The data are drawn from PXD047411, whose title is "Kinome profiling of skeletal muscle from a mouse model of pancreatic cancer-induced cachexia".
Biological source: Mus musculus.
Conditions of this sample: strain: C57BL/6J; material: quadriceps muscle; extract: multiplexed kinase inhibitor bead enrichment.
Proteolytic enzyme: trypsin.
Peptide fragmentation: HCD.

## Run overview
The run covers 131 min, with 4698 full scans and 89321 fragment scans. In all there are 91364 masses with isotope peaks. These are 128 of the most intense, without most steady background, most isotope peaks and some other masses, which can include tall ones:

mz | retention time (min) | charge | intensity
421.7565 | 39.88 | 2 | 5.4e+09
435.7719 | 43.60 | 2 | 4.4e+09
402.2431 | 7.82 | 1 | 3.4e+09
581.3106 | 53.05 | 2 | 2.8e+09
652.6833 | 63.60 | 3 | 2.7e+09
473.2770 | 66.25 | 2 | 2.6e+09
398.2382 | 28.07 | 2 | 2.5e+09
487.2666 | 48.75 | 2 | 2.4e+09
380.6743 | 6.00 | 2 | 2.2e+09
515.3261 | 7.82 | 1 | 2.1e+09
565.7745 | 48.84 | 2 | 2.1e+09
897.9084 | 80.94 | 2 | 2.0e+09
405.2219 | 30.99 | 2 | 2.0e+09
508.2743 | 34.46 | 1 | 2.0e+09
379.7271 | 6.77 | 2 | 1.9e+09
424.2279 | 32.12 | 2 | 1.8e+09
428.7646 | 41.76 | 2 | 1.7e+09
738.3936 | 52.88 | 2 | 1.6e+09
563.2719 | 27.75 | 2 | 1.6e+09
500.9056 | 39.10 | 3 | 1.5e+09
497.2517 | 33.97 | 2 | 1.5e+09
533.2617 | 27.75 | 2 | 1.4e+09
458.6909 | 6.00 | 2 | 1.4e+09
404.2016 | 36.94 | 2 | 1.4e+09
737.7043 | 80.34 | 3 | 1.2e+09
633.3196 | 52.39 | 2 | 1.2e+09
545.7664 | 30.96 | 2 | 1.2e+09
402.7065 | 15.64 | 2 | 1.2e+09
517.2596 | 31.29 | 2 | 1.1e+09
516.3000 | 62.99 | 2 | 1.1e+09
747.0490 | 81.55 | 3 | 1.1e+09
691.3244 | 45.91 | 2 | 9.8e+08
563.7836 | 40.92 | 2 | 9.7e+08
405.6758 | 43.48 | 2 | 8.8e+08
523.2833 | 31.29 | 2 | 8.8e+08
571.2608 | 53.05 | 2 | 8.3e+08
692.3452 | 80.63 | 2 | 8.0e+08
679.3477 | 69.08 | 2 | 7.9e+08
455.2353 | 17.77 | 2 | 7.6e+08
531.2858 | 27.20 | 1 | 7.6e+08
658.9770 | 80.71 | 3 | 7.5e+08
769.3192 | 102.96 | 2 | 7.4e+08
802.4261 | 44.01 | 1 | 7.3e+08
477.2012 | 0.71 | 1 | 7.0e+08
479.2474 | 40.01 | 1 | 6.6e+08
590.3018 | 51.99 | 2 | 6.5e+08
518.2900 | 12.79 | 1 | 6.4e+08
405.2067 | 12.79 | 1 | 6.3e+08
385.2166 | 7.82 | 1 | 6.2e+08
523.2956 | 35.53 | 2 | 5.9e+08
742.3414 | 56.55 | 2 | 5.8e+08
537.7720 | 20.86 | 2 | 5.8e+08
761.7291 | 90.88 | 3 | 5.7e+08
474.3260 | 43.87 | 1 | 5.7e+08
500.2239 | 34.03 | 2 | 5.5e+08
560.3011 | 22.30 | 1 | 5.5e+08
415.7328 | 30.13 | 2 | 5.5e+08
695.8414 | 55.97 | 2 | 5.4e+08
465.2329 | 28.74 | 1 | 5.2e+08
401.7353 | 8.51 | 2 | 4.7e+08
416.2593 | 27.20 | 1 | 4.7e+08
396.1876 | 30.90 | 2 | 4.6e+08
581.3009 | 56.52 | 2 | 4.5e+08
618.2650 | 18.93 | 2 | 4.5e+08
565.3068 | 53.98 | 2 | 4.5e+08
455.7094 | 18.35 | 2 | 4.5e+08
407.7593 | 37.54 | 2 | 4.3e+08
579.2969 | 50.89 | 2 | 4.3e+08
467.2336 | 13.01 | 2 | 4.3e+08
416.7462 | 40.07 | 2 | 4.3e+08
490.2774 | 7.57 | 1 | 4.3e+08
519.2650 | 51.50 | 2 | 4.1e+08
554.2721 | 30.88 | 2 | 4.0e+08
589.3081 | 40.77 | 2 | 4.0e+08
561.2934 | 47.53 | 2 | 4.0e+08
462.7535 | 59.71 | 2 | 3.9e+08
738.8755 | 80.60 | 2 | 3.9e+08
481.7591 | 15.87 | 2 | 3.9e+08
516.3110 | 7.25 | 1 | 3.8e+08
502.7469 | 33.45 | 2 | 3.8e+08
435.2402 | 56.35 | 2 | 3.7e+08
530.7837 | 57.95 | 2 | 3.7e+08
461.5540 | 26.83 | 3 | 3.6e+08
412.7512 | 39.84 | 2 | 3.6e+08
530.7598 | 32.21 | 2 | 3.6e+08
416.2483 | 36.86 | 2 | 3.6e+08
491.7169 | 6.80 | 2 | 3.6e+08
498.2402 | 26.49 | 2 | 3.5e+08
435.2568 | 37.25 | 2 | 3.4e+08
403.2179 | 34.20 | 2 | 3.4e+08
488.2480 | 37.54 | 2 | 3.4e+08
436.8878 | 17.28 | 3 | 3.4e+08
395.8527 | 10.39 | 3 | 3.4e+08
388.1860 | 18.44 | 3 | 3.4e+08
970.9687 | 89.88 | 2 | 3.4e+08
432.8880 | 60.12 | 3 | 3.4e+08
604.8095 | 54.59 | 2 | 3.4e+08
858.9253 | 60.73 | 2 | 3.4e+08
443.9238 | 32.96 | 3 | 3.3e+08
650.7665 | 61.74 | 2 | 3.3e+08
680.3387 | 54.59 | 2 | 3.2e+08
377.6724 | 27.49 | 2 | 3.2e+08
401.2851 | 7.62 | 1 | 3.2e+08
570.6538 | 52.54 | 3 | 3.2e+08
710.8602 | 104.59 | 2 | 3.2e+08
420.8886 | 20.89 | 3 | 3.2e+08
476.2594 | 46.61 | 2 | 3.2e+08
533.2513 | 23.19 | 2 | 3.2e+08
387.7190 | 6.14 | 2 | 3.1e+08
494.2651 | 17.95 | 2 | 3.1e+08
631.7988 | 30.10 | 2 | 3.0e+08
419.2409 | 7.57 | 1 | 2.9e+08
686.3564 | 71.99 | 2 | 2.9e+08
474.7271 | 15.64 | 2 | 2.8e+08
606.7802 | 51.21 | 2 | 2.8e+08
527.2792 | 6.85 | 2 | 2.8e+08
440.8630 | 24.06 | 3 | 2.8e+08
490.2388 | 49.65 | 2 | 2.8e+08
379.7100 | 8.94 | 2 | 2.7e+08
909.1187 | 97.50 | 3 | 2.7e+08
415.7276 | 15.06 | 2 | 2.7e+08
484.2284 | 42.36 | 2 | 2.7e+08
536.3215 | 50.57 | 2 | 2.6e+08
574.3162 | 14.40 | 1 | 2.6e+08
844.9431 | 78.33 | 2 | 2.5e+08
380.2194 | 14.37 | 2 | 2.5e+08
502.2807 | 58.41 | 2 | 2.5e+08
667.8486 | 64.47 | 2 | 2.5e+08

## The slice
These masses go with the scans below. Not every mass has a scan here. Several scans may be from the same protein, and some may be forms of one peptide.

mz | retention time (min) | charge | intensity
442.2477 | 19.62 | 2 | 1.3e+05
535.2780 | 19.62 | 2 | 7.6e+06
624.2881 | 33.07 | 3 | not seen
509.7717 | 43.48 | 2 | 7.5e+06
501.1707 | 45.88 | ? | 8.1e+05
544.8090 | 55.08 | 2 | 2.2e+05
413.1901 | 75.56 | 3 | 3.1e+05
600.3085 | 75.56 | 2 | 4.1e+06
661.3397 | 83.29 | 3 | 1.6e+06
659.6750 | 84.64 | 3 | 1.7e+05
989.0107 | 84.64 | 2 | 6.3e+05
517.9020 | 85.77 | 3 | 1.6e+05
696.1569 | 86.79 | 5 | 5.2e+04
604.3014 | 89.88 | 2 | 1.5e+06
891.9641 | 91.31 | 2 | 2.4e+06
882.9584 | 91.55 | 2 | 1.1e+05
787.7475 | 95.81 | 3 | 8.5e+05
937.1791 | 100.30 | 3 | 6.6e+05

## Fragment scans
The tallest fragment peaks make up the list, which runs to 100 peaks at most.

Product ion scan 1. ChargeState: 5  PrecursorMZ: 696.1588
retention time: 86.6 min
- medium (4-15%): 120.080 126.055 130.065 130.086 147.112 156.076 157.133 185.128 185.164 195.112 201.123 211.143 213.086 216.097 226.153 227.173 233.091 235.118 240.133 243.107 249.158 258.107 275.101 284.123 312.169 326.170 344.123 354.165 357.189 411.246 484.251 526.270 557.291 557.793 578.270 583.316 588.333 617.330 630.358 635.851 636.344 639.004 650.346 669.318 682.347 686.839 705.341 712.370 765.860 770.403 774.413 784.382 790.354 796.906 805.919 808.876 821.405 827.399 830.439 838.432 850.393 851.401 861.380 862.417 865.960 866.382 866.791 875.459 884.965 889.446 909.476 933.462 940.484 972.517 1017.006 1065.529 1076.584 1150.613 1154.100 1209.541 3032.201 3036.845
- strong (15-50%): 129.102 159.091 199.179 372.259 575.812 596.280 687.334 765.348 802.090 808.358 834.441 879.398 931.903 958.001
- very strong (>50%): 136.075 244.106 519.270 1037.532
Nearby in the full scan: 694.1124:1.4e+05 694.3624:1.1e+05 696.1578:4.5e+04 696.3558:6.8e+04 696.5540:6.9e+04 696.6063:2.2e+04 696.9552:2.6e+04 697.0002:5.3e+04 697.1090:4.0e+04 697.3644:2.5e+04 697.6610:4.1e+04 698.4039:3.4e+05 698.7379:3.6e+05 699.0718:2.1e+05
Sequence: HPFDVPDAPPPPNIVDVRHDSVSLTWTDPKK - high
Source protein: Titin (Ttn, A2ASS6)
What each peak is: 147.112: y1; 372.259: y3; 588.333: y5; 774.413: y6; 875.459: y7; 557.291: y14+++; 884.965: y15++; 1154.100: y20++; 802.090: y21+++; 834.441: y22+++; 866.791: y23+++; 235.118: b2; 596.280: b5; 808.358: b7; 879.398: b8; 129.102: y1-H2O; 130.086: y1-NH3; 578.270: b5-H2O; 790.354: b7-H2O; 861.380: b8-H2O; 851.401: a8; 284.123: int PDA; 120.080: immonium F; 159.091: immonium W

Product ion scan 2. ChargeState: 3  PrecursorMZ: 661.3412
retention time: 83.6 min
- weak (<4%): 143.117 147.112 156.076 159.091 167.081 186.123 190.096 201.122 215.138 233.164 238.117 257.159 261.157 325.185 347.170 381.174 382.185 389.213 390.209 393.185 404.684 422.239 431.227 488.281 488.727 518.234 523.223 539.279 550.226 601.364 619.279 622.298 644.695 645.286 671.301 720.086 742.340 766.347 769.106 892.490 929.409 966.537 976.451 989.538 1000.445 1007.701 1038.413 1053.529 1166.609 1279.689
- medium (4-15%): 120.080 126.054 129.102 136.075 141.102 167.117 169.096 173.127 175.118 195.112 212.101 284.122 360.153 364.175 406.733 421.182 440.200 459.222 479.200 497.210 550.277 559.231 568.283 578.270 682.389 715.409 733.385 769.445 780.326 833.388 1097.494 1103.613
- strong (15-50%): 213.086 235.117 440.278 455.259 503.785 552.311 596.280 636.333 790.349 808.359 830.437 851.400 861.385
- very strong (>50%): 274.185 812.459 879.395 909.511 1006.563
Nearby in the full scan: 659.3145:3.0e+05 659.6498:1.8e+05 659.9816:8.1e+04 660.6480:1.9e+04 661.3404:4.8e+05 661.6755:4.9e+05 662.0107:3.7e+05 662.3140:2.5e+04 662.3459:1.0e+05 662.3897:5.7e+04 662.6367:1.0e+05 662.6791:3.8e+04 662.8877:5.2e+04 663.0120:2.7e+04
Against scan 1, this peptide measures about 1494.76 Da lighter. Shared peaks include that scan's b2, b5, b7 and b8. Shifted by that mass, divided by the ion's charge: that scan's y20++ to 406.733 (y7++ here).
Sequence: HPFDVPDAPPPPNIVDVR - very high
Source protein: Titin (Ttn, A2ASS6)
What each peak is: 175.118: y1; 274.185: y2; 389.213: y3; 195.112: y3++; 488.281: y4; 601.364: y5; 715.409: y6; 812.459: y7; 406.733: y7++; 909.511: y8; 455.259: y8++; 1006.563: y9; 503.785: y9++; 1103.613: y10; 552.311: y10++; 235.117: b2; 382.185: b3; 497.210: b4; 596.280: b5; 347.170: b6++; 808.359: b7; 404.684: b7++; 879.395: b8; 440.200: b8++; 976.451: b9; 488.727: b9++; 257.159: y2-NH3; 892.490: y8-NH3; 989.538: y9-NH3; 636.333: y12-H2O++; 364.175: b3-H2O; 479.200: b4-H2O; 578.270: b5-H2O; 790.349: b7-H2O; 861.385: b8-H2O; 568.283: a5; 851.400: a8; 141.102: int AP-CO; 169.096: int AP; 212.101: int PN; 213.086: int PD; 284.122: int PDA; 325.185: int PNI; 360.153: int PFD; 381.174: int PDAP; 422.239: int PPNI; 459.222: int PFDV; 539.279: int PNIVD; 671.301: int PFDVPD; 120.080: immonium F

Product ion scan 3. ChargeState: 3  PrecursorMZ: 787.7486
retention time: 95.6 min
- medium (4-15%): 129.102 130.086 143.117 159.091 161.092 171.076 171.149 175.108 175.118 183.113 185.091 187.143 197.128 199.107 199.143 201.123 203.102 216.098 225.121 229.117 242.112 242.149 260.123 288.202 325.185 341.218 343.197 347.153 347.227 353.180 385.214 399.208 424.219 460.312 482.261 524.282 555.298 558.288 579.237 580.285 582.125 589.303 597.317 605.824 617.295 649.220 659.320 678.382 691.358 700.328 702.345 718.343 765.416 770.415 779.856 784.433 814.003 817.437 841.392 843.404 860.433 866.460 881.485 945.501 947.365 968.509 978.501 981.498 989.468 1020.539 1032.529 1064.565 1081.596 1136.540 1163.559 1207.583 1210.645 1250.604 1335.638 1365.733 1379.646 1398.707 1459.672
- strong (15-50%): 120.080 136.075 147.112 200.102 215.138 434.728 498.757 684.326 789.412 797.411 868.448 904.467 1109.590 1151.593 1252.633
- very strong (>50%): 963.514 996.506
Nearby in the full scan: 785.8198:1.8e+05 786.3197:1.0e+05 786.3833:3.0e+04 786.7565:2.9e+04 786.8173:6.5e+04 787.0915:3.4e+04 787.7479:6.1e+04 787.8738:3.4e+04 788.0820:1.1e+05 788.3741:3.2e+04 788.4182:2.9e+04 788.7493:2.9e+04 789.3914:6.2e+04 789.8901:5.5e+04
Sequence: DIRPSDIAQITSTPTSSMLTVK - very high
Source protein: Titin (Ttn, A2ASS6)
What each peak is: 147.112: y1; 347.227: y3; 460.312: y4; 678.382: y6; 765.416: y7; 866.460: y8; 963.514: y9; 482.261: y9++; 1064.565: y10; 1151.593: y11; 1252.633: y12; 1365.733: y13; 229.117: b2; 385.214: b3; 684.326: b6; 797.411: b7; 399.208: b7++; 868.448: b8; 434.728: b8++; 996.506: b9; 498.757: b9++; 1109.590: b10; 555.298: b10++; 1210.645: b11; 605.824: b11++; 1398.707: b13; 129.102: y1-H2O; 130.086: y1-NH3; 945.501: y9-H2O; 978.501: b9-H2O; 201.123: a2; 968.509: a9; 1081.596: a10; 185.091: int PS; 187.143: int IT-CO; 197.128: int IT-H2O; 199.107: int TP; 200.102: int AQ; 215.138: int IT; 242.149: int QI; 325.185: int QIT-H2O; 343.197: int QIT; 617.295: int PTSSML

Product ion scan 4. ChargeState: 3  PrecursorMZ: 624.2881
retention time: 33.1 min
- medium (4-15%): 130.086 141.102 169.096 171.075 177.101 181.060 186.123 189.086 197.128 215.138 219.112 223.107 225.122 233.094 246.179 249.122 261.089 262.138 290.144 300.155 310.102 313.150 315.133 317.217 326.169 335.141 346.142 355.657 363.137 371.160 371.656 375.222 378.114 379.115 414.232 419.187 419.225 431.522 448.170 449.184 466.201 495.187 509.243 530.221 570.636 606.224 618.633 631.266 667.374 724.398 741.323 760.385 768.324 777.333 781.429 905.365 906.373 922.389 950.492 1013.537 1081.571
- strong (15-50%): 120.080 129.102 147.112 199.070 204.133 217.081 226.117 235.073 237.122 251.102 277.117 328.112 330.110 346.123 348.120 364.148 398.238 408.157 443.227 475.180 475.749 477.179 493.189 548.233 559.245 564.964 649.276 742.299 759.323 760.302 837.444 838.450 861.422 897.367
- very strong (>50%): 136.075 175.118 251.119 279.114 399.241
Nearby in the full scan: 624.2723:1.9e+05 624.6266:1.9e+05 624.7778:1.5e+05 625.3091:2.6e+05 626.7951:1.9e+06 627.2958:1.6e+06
Sequence: unassigned

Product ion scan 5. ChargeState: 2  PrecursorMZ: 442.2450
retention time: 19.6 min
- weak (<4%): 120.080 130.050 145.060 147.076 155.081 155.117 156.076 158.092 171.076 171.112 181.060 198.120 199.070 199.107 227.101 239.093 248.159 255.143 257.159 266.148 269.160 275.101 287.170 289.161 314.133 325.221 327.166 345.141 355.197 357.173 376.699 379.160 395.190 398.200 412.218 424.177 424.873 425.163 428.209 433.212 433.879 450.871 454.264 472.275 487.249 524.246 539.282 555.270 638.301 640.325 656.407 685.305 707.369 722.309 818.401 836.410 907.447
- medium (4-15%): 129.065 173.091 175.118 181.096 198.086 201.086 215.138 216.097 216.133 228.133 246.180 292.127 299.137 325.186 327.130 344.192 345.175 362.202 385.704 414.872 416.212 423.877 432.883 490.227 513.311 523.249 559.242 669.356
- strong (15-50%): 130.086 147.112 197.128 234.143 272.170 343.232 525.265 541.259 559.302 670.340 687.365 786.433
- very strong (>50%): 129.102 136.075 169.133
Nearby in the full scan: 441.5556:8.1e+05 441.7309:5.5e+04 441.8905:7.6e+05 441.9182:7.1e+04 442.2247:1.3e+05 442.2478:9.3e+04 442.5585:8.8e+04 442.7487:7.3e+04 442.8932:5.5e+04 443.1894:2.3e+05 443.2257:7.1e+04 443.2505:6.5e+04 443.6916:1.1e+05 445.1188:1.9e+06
Sequence: PVQSEPVK - very high
Source protein: Titin (Ttn, A2ASS6)
What each peak is: 147.112: y1; 246.180: y2; 343.232: y3; 472.275: y4; 559.302: y5; 687.365: y6; 786.433: y7; 197.128: b2; 325.186: b3; 412.218: b4; 541.259: b5; 129.102: y1-H2O; 130.086: y1-NH3; 325.221: y3-H2O; 454.264: y4-H2O; 669.356: y6-H2O; 670.340: y6-NH3; 395.190: b4-NH3; 523.249: b5-H2O; 169.133: a2; 198.086: int QS-H2O; 199.107: int EP-CO; 216.097: int QS; 227.101: int EP; 228.133: int VQ; 314.133: int SEP; 327.130: int QSE-H2O; 345.141: int QSE

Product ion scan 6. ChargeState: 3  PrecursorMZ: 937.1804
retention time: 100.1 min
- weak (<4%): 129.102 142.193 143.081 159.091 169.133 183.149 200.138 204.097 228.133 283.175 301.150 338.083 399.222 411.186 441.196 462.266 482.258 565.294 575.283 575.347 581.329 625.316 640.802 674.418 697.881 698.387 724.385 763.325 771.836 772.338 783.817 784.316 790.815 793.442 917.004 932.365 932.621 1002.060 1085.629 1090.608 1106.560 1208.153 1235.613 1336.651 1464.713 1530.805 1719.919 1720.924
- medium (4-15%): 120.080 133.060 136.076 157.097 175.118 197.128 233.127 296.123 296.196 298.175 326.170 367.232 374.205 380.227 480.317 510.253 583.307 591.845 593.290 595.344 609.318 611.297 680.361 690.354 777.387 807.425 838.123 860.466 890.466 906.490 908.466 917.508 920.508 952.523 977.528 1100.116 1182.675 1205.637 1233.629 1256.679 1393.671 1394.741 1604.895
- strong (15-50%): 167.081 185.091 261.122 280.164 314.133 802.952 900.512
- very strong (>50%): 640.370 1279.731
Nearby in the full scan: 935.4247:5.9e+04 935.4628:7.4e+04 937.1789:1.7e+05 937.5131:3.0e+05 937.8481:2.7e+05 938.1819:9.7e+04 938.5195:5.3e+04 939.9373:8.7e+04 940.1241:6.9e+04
Sequence: PSLPSEPVVALDPIDPPGKPEVISVTR - very high
Source protein: Titin (Ttn, A2ASS6)
What each peak is: 175.118: y1; 462.266: y4; 575.347: y5; 674.418: y6; 900.512: y8; 1085.629: y10; 1182.675: y11; 591.845: y11++; 1279.731: y12; 640.370: y12++; 697.881: y13++; 1604.895: y15; 802.952: y15++; 1719.919: y16; 860.466: y16++; 917.004: y17++; 952.523: y18++; 1002.060: y19++; 1100.116: y21++; 1208.153: y23++; 1256.679: y24++; 838.123: y24+++; 185.091: b2; 298.175: b3; 482.258: b5; 611.297: b6; 807.425: b8; 906.490: b9; 977.528: b10; 1090.608: b11; 1205.637: b12; 1530.805: b15; 167.081: b2-H2O; 280.164: b3-H2O; 593.290: b6-H2O; 157.097: a2; 583.307: a6; 169.133: int PV-CO; 197.128: int PV; 283.175: int PGK; 296.123: int PSE-H2O; 296.196: int PVV; 314.133: int PSE; 326.170: int EPV; 367.232: int PVVA; 380.227: int PPGK; 399.222: int VALD; 411.186: int PSEP; 441.196: int DPID; 480.317: int PVVAL; 510.253: int PSEPV; 595.344: int PVVALD; 609.318: int PSEPVV; 698.387: y13++ isotope; 917.508: y17++ isotope; 1720.924: y16 isotope

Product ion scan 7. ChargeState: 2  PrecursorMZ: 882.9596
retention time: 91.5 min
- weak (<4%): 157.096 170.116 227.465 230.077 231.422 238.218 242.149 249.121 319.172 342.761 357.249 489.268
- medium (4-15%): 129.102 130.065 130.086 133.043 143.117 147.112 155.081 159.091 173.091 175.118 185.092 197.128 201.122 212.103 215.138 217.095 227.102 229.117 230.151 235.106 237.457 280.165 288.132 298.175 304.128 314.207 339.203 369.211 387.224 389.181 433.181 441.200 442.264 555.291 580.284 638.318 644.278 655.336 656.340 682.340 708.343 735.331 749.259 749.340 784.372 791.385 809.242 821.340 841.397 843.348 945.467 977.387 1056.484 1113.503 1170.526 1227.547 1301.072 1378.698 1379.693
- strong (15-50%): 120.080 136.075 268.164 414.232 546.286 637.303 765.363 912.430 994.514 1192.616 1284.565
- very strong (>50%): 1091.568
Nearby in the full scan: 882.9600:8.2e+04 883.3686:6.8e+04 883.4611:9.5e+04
Sequence: ATLTWTPPLED[-18.0106]GGSPIK - moderate / ATLTWTPPLEDGGS[-18.0106]PIK - very low
Positional isomers that this scan does not fully resolve.
Source protein: Titin (Ttn, A2ASS6)
What each peak is for the leading candidate: 147.112: y1; 357.249: y3; 655.336: y7; 784.372: y8; 994.514: y10; 1091.568: y11; 546.286: y11++; 1192.616: y12; 1378.698: y13; 173.091: b2; 387.224: b4; 129.102: y1-H2O; 130.086: y1-NH3; 638.318: y7-NH3; 155.081: b2-H2O; 268.164: b3-H2O; 369.211: b4-H2O; 555.291: b5-H2O; 656.340: b6-H2O; 280.165: int SPI-H2O; 298.175: int SPI; 389.181: int TWT; 159.091: immonium W; 1379.693: y13 isotope

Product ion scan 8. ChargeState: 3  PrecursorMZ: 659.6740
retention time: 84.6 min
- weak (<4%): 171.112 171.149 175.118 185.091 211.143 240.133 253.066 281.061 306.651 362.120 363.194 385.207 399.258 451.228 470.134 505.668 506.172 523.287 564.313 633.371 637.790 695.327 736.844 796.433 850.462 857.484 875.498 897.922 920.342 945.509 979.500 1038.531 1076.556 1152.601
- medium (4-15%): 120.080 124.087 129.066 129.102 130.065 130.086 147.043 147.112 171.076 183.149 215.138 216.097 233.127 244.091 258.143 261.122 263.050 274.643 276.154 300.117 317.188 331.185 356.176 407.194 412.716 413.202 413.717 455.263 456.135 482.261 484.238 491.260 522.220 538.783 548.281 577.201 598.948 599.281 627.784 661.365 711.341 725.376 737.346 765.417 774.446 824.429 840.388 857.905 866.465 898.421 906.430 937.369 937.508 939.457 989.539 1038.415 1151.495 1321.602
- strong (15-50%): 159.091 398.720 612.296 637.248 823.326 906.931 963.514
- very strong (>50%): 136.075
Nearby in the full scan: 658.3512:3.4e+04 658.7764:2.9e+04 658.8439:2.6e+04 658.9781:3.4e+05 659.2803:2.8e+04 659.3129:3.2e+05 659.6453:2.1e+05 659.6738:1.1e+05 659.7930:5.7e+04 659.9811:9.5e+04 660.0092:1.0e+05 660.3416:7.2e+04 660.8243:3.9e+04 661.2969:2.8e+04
Relative to scan 3, the neutral mass is about 384.22 Da lighter. Shared peaks include that scan's y1, y7, y8, y9 and y9++. Moved by the same mass: scan 3's b9 to 612.296 (b6 here), b10 to 725.376 (b7 here).
Sequence: PSDIAQITSTPTSSMLTVK - very high
Source protein: Titin (Ttn, A2ASS6)
What each peak is: 147.112: y1; 765.417: y7; 866.465: y8; 963.514: y9; 482.261: y9++; 185.091: b2; 300.117: b3; 413.202: b4; 484.238: b5; 612.296: b6; 725.376: b7; 129.102: y1-H2O; 130.086: y1-NH3; 331.185: y6-NH3++; 945.509: y9-H2O; 385.207: a4

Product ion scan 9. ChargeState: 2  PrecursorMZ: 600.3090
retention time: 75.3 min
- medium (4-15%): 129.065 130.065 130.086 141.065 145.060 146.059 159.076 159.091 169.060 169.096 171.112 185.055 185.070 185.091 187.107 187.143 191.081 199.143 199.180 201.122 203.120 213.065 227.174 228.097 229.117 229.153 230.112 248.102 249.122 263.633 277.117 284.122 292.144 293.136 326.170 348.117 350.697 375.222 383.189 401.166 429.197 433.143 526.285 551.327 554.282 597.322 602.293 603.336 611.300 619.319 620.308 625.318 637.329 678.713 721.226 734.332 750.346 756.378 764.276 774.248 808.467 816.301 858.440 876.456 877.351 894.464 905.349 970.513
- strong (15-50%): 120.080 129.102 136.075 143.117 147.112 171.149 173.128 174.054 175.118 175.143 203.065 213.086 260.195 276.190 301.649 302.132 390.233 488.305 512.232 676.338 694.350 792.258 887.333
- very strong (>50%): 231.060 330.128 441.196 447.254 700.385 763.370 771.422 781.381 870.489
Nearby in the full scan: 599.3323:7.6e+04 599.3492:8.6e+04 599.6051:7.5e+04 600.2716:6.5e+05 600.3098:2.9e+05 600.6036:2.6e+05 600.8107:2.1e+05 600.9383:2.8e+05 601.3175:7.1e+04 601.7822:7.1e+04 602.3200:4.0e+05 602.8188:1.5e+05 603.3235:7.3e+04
Sequence: DDVVAPDLDLK - very high
Source protein: Titin (Ttn, A2ASS6)
What each peak is: 147.112: y1; 260.195: y2; 375.222: y3; 488.305: y4; 603.336: y5; 700.385: y6; 350.697: y6++; 771.422: y7; 870.489: y8; 231.060: b2; 330.128: b3; 429.197: b4; 129.102: y1-H2O; 130.086: y1-NH3; 203.065: a2; 302.132: a3; 284.122: int APD; 326.170: int PDL; 383.189: int VAPD; 441.196: int PDLD; 554.282: int PDLDL

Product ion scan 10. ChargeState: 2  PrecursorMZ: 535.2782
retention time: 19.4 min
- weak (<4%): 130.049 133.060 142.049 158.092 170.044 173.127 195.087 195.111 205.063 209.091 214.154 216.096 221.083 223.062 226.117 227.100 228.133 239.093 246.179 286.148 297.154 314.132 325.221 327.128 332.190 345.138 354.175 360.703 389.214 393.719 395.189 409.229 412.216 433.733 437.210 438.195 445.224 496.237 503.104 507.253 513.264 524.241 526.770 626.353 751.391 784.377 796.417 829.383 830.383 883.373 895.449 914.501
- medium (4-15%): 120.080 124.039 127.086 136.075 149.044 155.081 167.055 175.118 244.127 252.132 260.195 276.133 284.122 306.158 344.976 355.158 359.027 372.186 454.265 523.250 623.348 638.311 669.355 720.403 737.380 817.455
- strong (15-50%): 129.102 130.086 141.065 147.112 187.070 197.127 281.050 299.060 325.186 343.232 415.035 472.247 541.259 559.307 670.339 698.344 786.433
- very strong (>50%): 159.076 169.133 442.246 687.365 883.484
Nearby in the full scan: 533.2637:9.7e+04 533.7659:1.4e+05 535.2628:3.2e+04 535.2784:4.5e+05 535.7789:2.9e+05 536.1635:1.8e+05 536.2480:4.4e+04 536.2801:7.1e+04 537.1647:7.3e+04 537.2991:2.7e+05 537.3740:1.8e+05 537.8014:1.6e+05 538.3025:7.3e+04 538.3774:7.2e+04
Compared with scan 5, this peptide measures about 186.07 Da heavier. The two peak together, so the shorter may have broken off the longer in the ion source. Shared peaks include scan 5's y1, y2, y3, y5, y6 and y7.
Sequence: GEPVQSEPVK - very high
Source protein: Titin (Ttn, A2ASS6)
What each peak is: 147.112: y1; 246.179: y2; 343.232: y3; 559.307: y5; 687.365: y6; 786.433: y7; 393.719: y7++; 883.484: y8; 442.246: y8++; 187.070: b2; 284.122: b3; 129.102: y1-H2O; 130.086: y1-NH3; 325.221: y3-H2O; 454.265: y4-H2O; 669.355: y6-H2O; 670.339: y6-NH3; 433.733: y8-NH3++; 159.076: a2; 169.133: int PV-CO; 197.127: int PV; 209.091: int EP-H2O; 216.096: int QS; 227.100: int EP; 228.133: int VQ; 314.132: int SEP; 325.186: int PVQ; 327.128: int QSE-H2O; 345.138: int QSE; 412.216: int PVQS; 541.259: int PVQSE; 638.311: int PVQSEP

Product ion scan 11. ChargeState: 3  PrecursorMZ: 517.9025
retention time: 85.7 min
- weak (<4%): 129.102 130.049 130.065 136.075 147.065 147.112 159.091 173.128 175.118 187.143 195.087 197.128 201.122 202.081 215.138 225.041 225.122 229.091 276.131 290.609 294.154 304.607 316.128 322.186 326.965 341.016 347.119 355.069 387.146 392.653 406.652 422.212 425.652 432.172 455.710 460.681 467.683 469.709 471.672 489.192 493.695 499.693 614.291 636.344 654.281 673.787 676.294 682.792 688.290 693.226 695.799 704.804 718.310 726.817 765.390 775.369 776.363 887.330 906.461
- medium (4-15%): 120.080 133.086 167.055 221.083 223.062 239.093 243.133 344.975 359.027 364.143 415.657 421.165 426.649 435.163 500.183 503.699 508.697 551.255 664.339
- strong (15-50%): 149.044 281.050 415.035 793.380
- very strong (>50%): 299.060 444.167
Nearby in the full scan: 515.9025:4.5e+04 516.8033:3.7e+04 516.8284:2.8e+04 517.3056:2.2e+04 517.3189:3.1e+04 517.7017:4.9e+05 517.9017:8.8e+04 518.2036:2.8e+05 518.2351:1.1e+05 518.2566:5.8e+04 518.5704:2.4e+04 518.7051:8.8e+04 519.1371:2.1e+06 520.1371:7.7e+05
Sequence: none found

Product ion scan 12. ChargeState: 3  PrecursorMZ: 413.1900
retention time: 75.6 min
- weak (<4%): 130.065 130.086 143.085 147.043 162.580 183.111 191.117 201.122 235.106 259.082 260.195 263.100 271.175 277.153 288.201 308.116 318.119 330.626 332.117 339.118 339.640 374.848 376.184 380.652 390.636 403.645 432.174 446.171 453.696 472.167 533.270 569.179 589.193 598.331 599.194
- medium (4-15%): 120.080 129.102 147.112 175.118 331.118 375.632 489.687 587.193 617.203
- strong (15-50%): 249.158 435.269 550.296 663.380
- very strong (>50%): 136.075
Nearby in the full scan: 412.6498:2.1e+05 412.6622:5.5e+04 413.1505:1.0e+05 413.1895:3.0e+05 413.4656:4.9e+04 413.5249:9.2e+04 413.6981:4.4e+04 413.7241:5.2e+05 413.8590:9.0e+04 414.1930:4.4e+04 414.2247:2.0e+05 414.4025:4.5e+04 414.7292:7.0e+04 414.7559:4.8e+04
Sequence: not identified

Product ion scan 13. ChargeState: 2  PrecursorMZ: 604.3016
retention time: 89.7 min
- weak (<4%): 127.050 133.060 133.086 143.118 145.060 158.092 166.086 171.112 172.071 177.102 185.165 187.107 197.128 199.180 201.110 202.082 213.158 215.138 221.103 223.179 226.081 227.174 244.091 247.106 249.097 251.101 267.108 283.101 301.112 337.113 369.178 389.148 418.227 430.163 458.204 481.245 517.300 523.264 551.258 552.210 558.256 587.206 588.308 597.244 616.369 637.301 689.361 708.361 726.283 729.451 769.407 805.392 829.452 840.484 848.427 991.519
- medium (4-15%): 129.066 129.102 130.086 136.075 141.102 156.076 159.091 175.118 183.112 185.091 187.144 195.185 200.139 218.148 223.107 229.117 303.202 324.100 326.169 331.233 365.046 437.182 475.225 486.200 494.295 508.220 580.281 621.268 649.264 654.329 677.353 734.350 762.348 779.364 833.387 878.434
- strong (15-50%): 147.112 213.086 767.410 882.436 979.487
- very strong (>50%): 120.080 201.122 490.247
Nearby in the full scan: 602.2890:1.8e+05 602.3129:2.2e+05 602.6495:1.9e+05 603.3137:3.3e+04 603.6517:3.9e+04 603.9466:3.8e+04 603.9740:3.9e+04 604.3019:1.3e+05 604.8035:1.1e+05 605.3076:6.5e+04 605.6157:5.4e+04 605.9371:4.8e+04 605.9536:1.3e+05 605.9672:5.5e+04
Sequence: DLPDLC[+57.0215]YLAK - very high
Source protein: Titin (Ttn, A2ASS6)
What each peak is: 147.112: y1; 218.148: y2; 331.233: y3; 494.295: y4; 654.329: y5; 767.410: y6; 882.436: y7; 979.487: y8; 490.247: y8++; 229.117: b2; 326.169: b3; 129.102: y1-H2O; 130.086: y1-NH3; 200.139: y2-H2O; 637.301: y5-NH3; 481.245: y8-H2O++; 201.122: a2; 185.091: int PD-CO; 213.086: int PD; 324.100: int C[+57.0215]Y; 389.148: int DLC[+57.0215]; 437.182: int LC[+57.0215]Y; 486.200: int PDLC[+57.0215]; 508.220: int C[+57.0215]YLA; 552.210: int DLC[+57.0215]Y; 649.264: int PDLC[+57.0215]Y; 762.348: int PDLC[+57.0215]YL; 136.075: immonium Y

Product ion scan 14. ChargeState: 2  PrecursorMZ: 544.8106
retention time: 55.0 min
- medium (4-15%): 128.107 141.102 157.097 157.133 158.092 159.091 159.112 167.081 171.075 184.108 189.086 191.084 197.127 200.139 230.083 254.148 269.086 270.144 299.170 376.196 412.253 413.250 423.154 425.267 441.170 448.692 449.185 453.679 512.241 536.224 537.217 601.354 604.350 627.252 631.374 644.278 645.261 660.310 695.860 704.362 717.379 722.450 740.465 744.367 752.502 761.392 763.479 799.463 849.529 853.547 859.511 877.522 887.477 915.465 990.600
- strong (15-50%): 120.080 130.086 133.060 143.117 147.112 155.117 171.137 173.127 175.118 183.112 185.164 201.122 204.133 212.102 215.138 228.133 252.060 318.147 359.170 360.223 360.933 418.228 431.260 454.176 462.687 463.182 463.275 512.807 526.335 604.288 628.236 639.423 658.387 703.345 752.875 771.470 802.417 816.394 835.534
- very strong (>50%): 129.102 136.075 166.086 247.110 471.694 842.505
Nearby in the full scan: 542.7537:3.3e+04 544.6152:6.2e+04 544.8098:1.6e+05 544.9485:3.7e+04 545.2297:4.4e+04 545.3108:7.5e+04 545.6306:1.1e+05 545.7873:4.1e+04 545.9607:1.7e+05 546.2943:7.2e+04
Sequence: VM[+15.9949]AINLAGVGK - very high
Source protein: Titin (Ttn, A2ASS6)
What each peak is: 147.112: y1; 204.133: y2; 360.223: y4; 431.260: y5; 658.387: y7; 771.470: y8; 842.505: y9; 247.110: b2; 318.147: b3; 129.102: y1-H2O; 130.086: y1-NH3; 183.112: b2-CH4SO; 254.148: b3-CH4SO; 512.807: precursor-CH4SO++

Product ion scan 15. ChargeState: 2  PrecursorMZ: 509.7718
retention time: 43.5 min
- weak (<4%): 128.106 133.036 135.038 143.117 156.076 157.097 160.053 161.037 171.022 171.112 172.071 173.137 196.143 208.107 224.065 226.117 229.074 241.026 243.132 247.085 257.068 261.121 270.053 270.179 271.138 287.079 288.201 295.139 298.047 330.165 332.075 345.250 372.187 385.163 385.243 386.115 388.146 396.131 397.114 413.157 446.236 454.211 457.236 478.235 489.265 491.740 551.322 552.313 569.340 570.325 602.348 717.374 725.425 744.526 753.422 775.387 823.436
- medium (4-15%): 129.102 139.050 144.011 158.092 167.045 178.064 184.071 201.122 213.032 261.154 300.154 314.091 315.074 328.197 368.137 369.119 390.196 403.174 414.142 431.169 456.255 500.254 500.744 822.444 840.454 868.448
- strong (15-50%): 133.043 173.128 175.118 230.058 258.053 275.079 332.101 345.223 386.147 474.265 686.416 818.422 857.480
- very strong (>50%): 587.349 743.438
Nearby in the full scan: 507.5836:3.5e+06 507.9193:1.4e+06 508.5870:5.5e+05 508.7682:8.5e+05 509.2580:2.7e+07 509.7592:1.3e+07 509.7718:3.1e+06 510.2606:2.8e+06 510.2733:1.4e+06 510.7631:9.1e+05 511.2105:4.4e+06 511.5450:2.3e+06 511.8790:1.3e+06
Sequence: TVTDLVEGGK - high
Source protein: Titin (Ttn, A2ASS6)
What each peak is: 261.154: y3; 390.196: y4; 489.265: y5; 602.348: y6; 717.374: y7; 818.422: y8; 201.122: b2; 129.102: y1-H2O; 372.187: y4-H2O; 173.128: a2

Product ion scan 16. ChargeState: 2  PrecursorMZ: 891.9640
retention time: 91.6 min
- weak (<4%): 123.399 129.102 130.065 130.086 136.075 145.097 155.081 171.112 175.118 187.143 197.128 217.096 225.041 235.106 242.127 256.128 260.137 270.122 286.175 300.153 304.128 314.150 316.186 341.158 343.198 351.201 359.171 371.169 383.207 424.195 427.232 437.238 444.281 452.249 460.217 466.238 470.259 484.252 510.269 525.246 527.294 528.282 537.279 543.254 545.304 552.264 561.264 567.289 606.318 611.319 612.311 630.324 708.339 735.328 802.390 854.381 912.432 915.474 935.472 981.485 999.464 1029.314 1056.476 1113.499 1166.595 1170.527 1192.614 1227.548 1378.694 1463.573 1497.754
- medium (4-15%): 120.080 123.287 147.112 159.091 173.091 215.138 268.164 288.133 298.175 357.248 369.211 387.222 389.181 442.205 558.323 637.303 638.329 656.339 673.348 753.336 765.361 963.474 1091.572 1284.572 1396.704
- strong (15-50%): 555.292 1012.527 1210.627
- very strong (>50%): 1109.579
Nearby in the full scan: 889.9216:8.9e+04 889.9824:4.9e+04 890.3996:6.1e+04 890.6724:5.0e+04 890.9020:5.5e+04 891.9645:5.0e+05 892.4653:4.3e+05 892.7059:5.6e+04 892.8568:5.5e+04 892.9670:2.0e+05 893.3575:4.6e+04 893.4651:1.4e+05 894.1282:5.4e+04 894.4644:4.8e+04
Sequence: ATLTWTPPLEDGGSPIK - very high
Source protein: Titin (Ttn, A2ASS6)
What each peak is: 147.112: y1; 357.248: y3; 444.281: y4; 558.323: y6; 673.348: y7; 802.390: y8; 915.474: y9; 1012.527: y10; 1109.579: y11; 555.292: y11++; 1210.627: y12; 1396.704: y13; 1497.754: y14; 173.091: b2; 286.175: b3; 387.222: b4; 129.102: y1-H2O; 130.086: y1-NH3; 1091.572: y11-H2O; 1192.614: y12-H2O; 1378.694: y13-H2O; 155.081: b2-H2O; 268.164: b3-H2O; 369.211: b4-H2O; 656.339: b6-H2O; 145.097: a2; 187.143: int TL-CO; 197.128: int TL-H2O; 215.138: int TL; 260.137: int TW-CO; 270.122: int TW-H2O; 288.133: int TW; 298.175: int SPI; 316.186: int TLT; 371.169: int TWT-H2O; 389.181: int TWT; 437.238: int PPLE; 552.264: int PPLED; 159.091: immonium W

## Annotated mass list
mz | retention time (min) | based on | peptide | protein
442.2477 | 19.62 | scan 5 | PVQSEPVK | Ttn
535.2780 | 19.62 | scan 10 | GEPVQSEPVK | Ttn
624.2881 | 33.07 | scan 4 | unknown | -
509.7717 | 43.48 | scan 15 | TVTDLVEGGK | Ttn
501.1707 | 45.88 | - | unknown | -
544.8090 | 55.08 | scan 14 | VM[+15.9949]AINLAGVGK | Ttn
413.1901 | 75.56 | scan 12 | unknown | -
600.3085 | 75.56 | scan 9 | DDVVAPDLDLK | Ttn
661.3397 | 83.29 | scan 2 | HPFDVPDAPPPPNIVDVR | Ttn
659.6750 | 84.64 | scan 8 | PSDIAQITSTPTSSMLTVK | Ttn
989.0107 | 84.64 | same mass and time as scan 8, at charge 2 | PSDIAQITSTPTSSMLTVK | Ttn
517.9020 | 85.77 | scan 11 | unknown | -
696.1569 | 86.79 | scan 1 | HPFDVPDAPPPPNIVDVRHDSVSLTWTDPKK | Ttn
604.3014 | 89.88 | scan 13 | DLPDLC[+57.0215]YLAK | Ttn
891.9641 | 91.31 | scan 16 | ATLTWTPPLEDGGSPIK | Ttn
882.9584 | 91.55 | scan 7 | ATLTWTPPLED[-18.0106]GGSPIK (site uncertain) | Ttn
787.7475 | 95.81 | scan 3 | DIRPSDIAQITSTPTSSMLTVK | Ttn
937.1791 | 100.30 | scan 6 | PSLPSEPVVALDPIDPPGKPEVISVTR | Ttn

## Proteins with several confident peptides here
- Scans 1, 2, 3, 5, 6, 7, 8, 9, 10, 13, 14, 15 and 16: 12 peptides of Titin (Ttn, A2ASS6). These scans cover residues 21764-21784, 21960-21990, 22039-22076, 22123-22132, 22208-22229, 22278-22294 and 22344-22353 of its 35213 residues.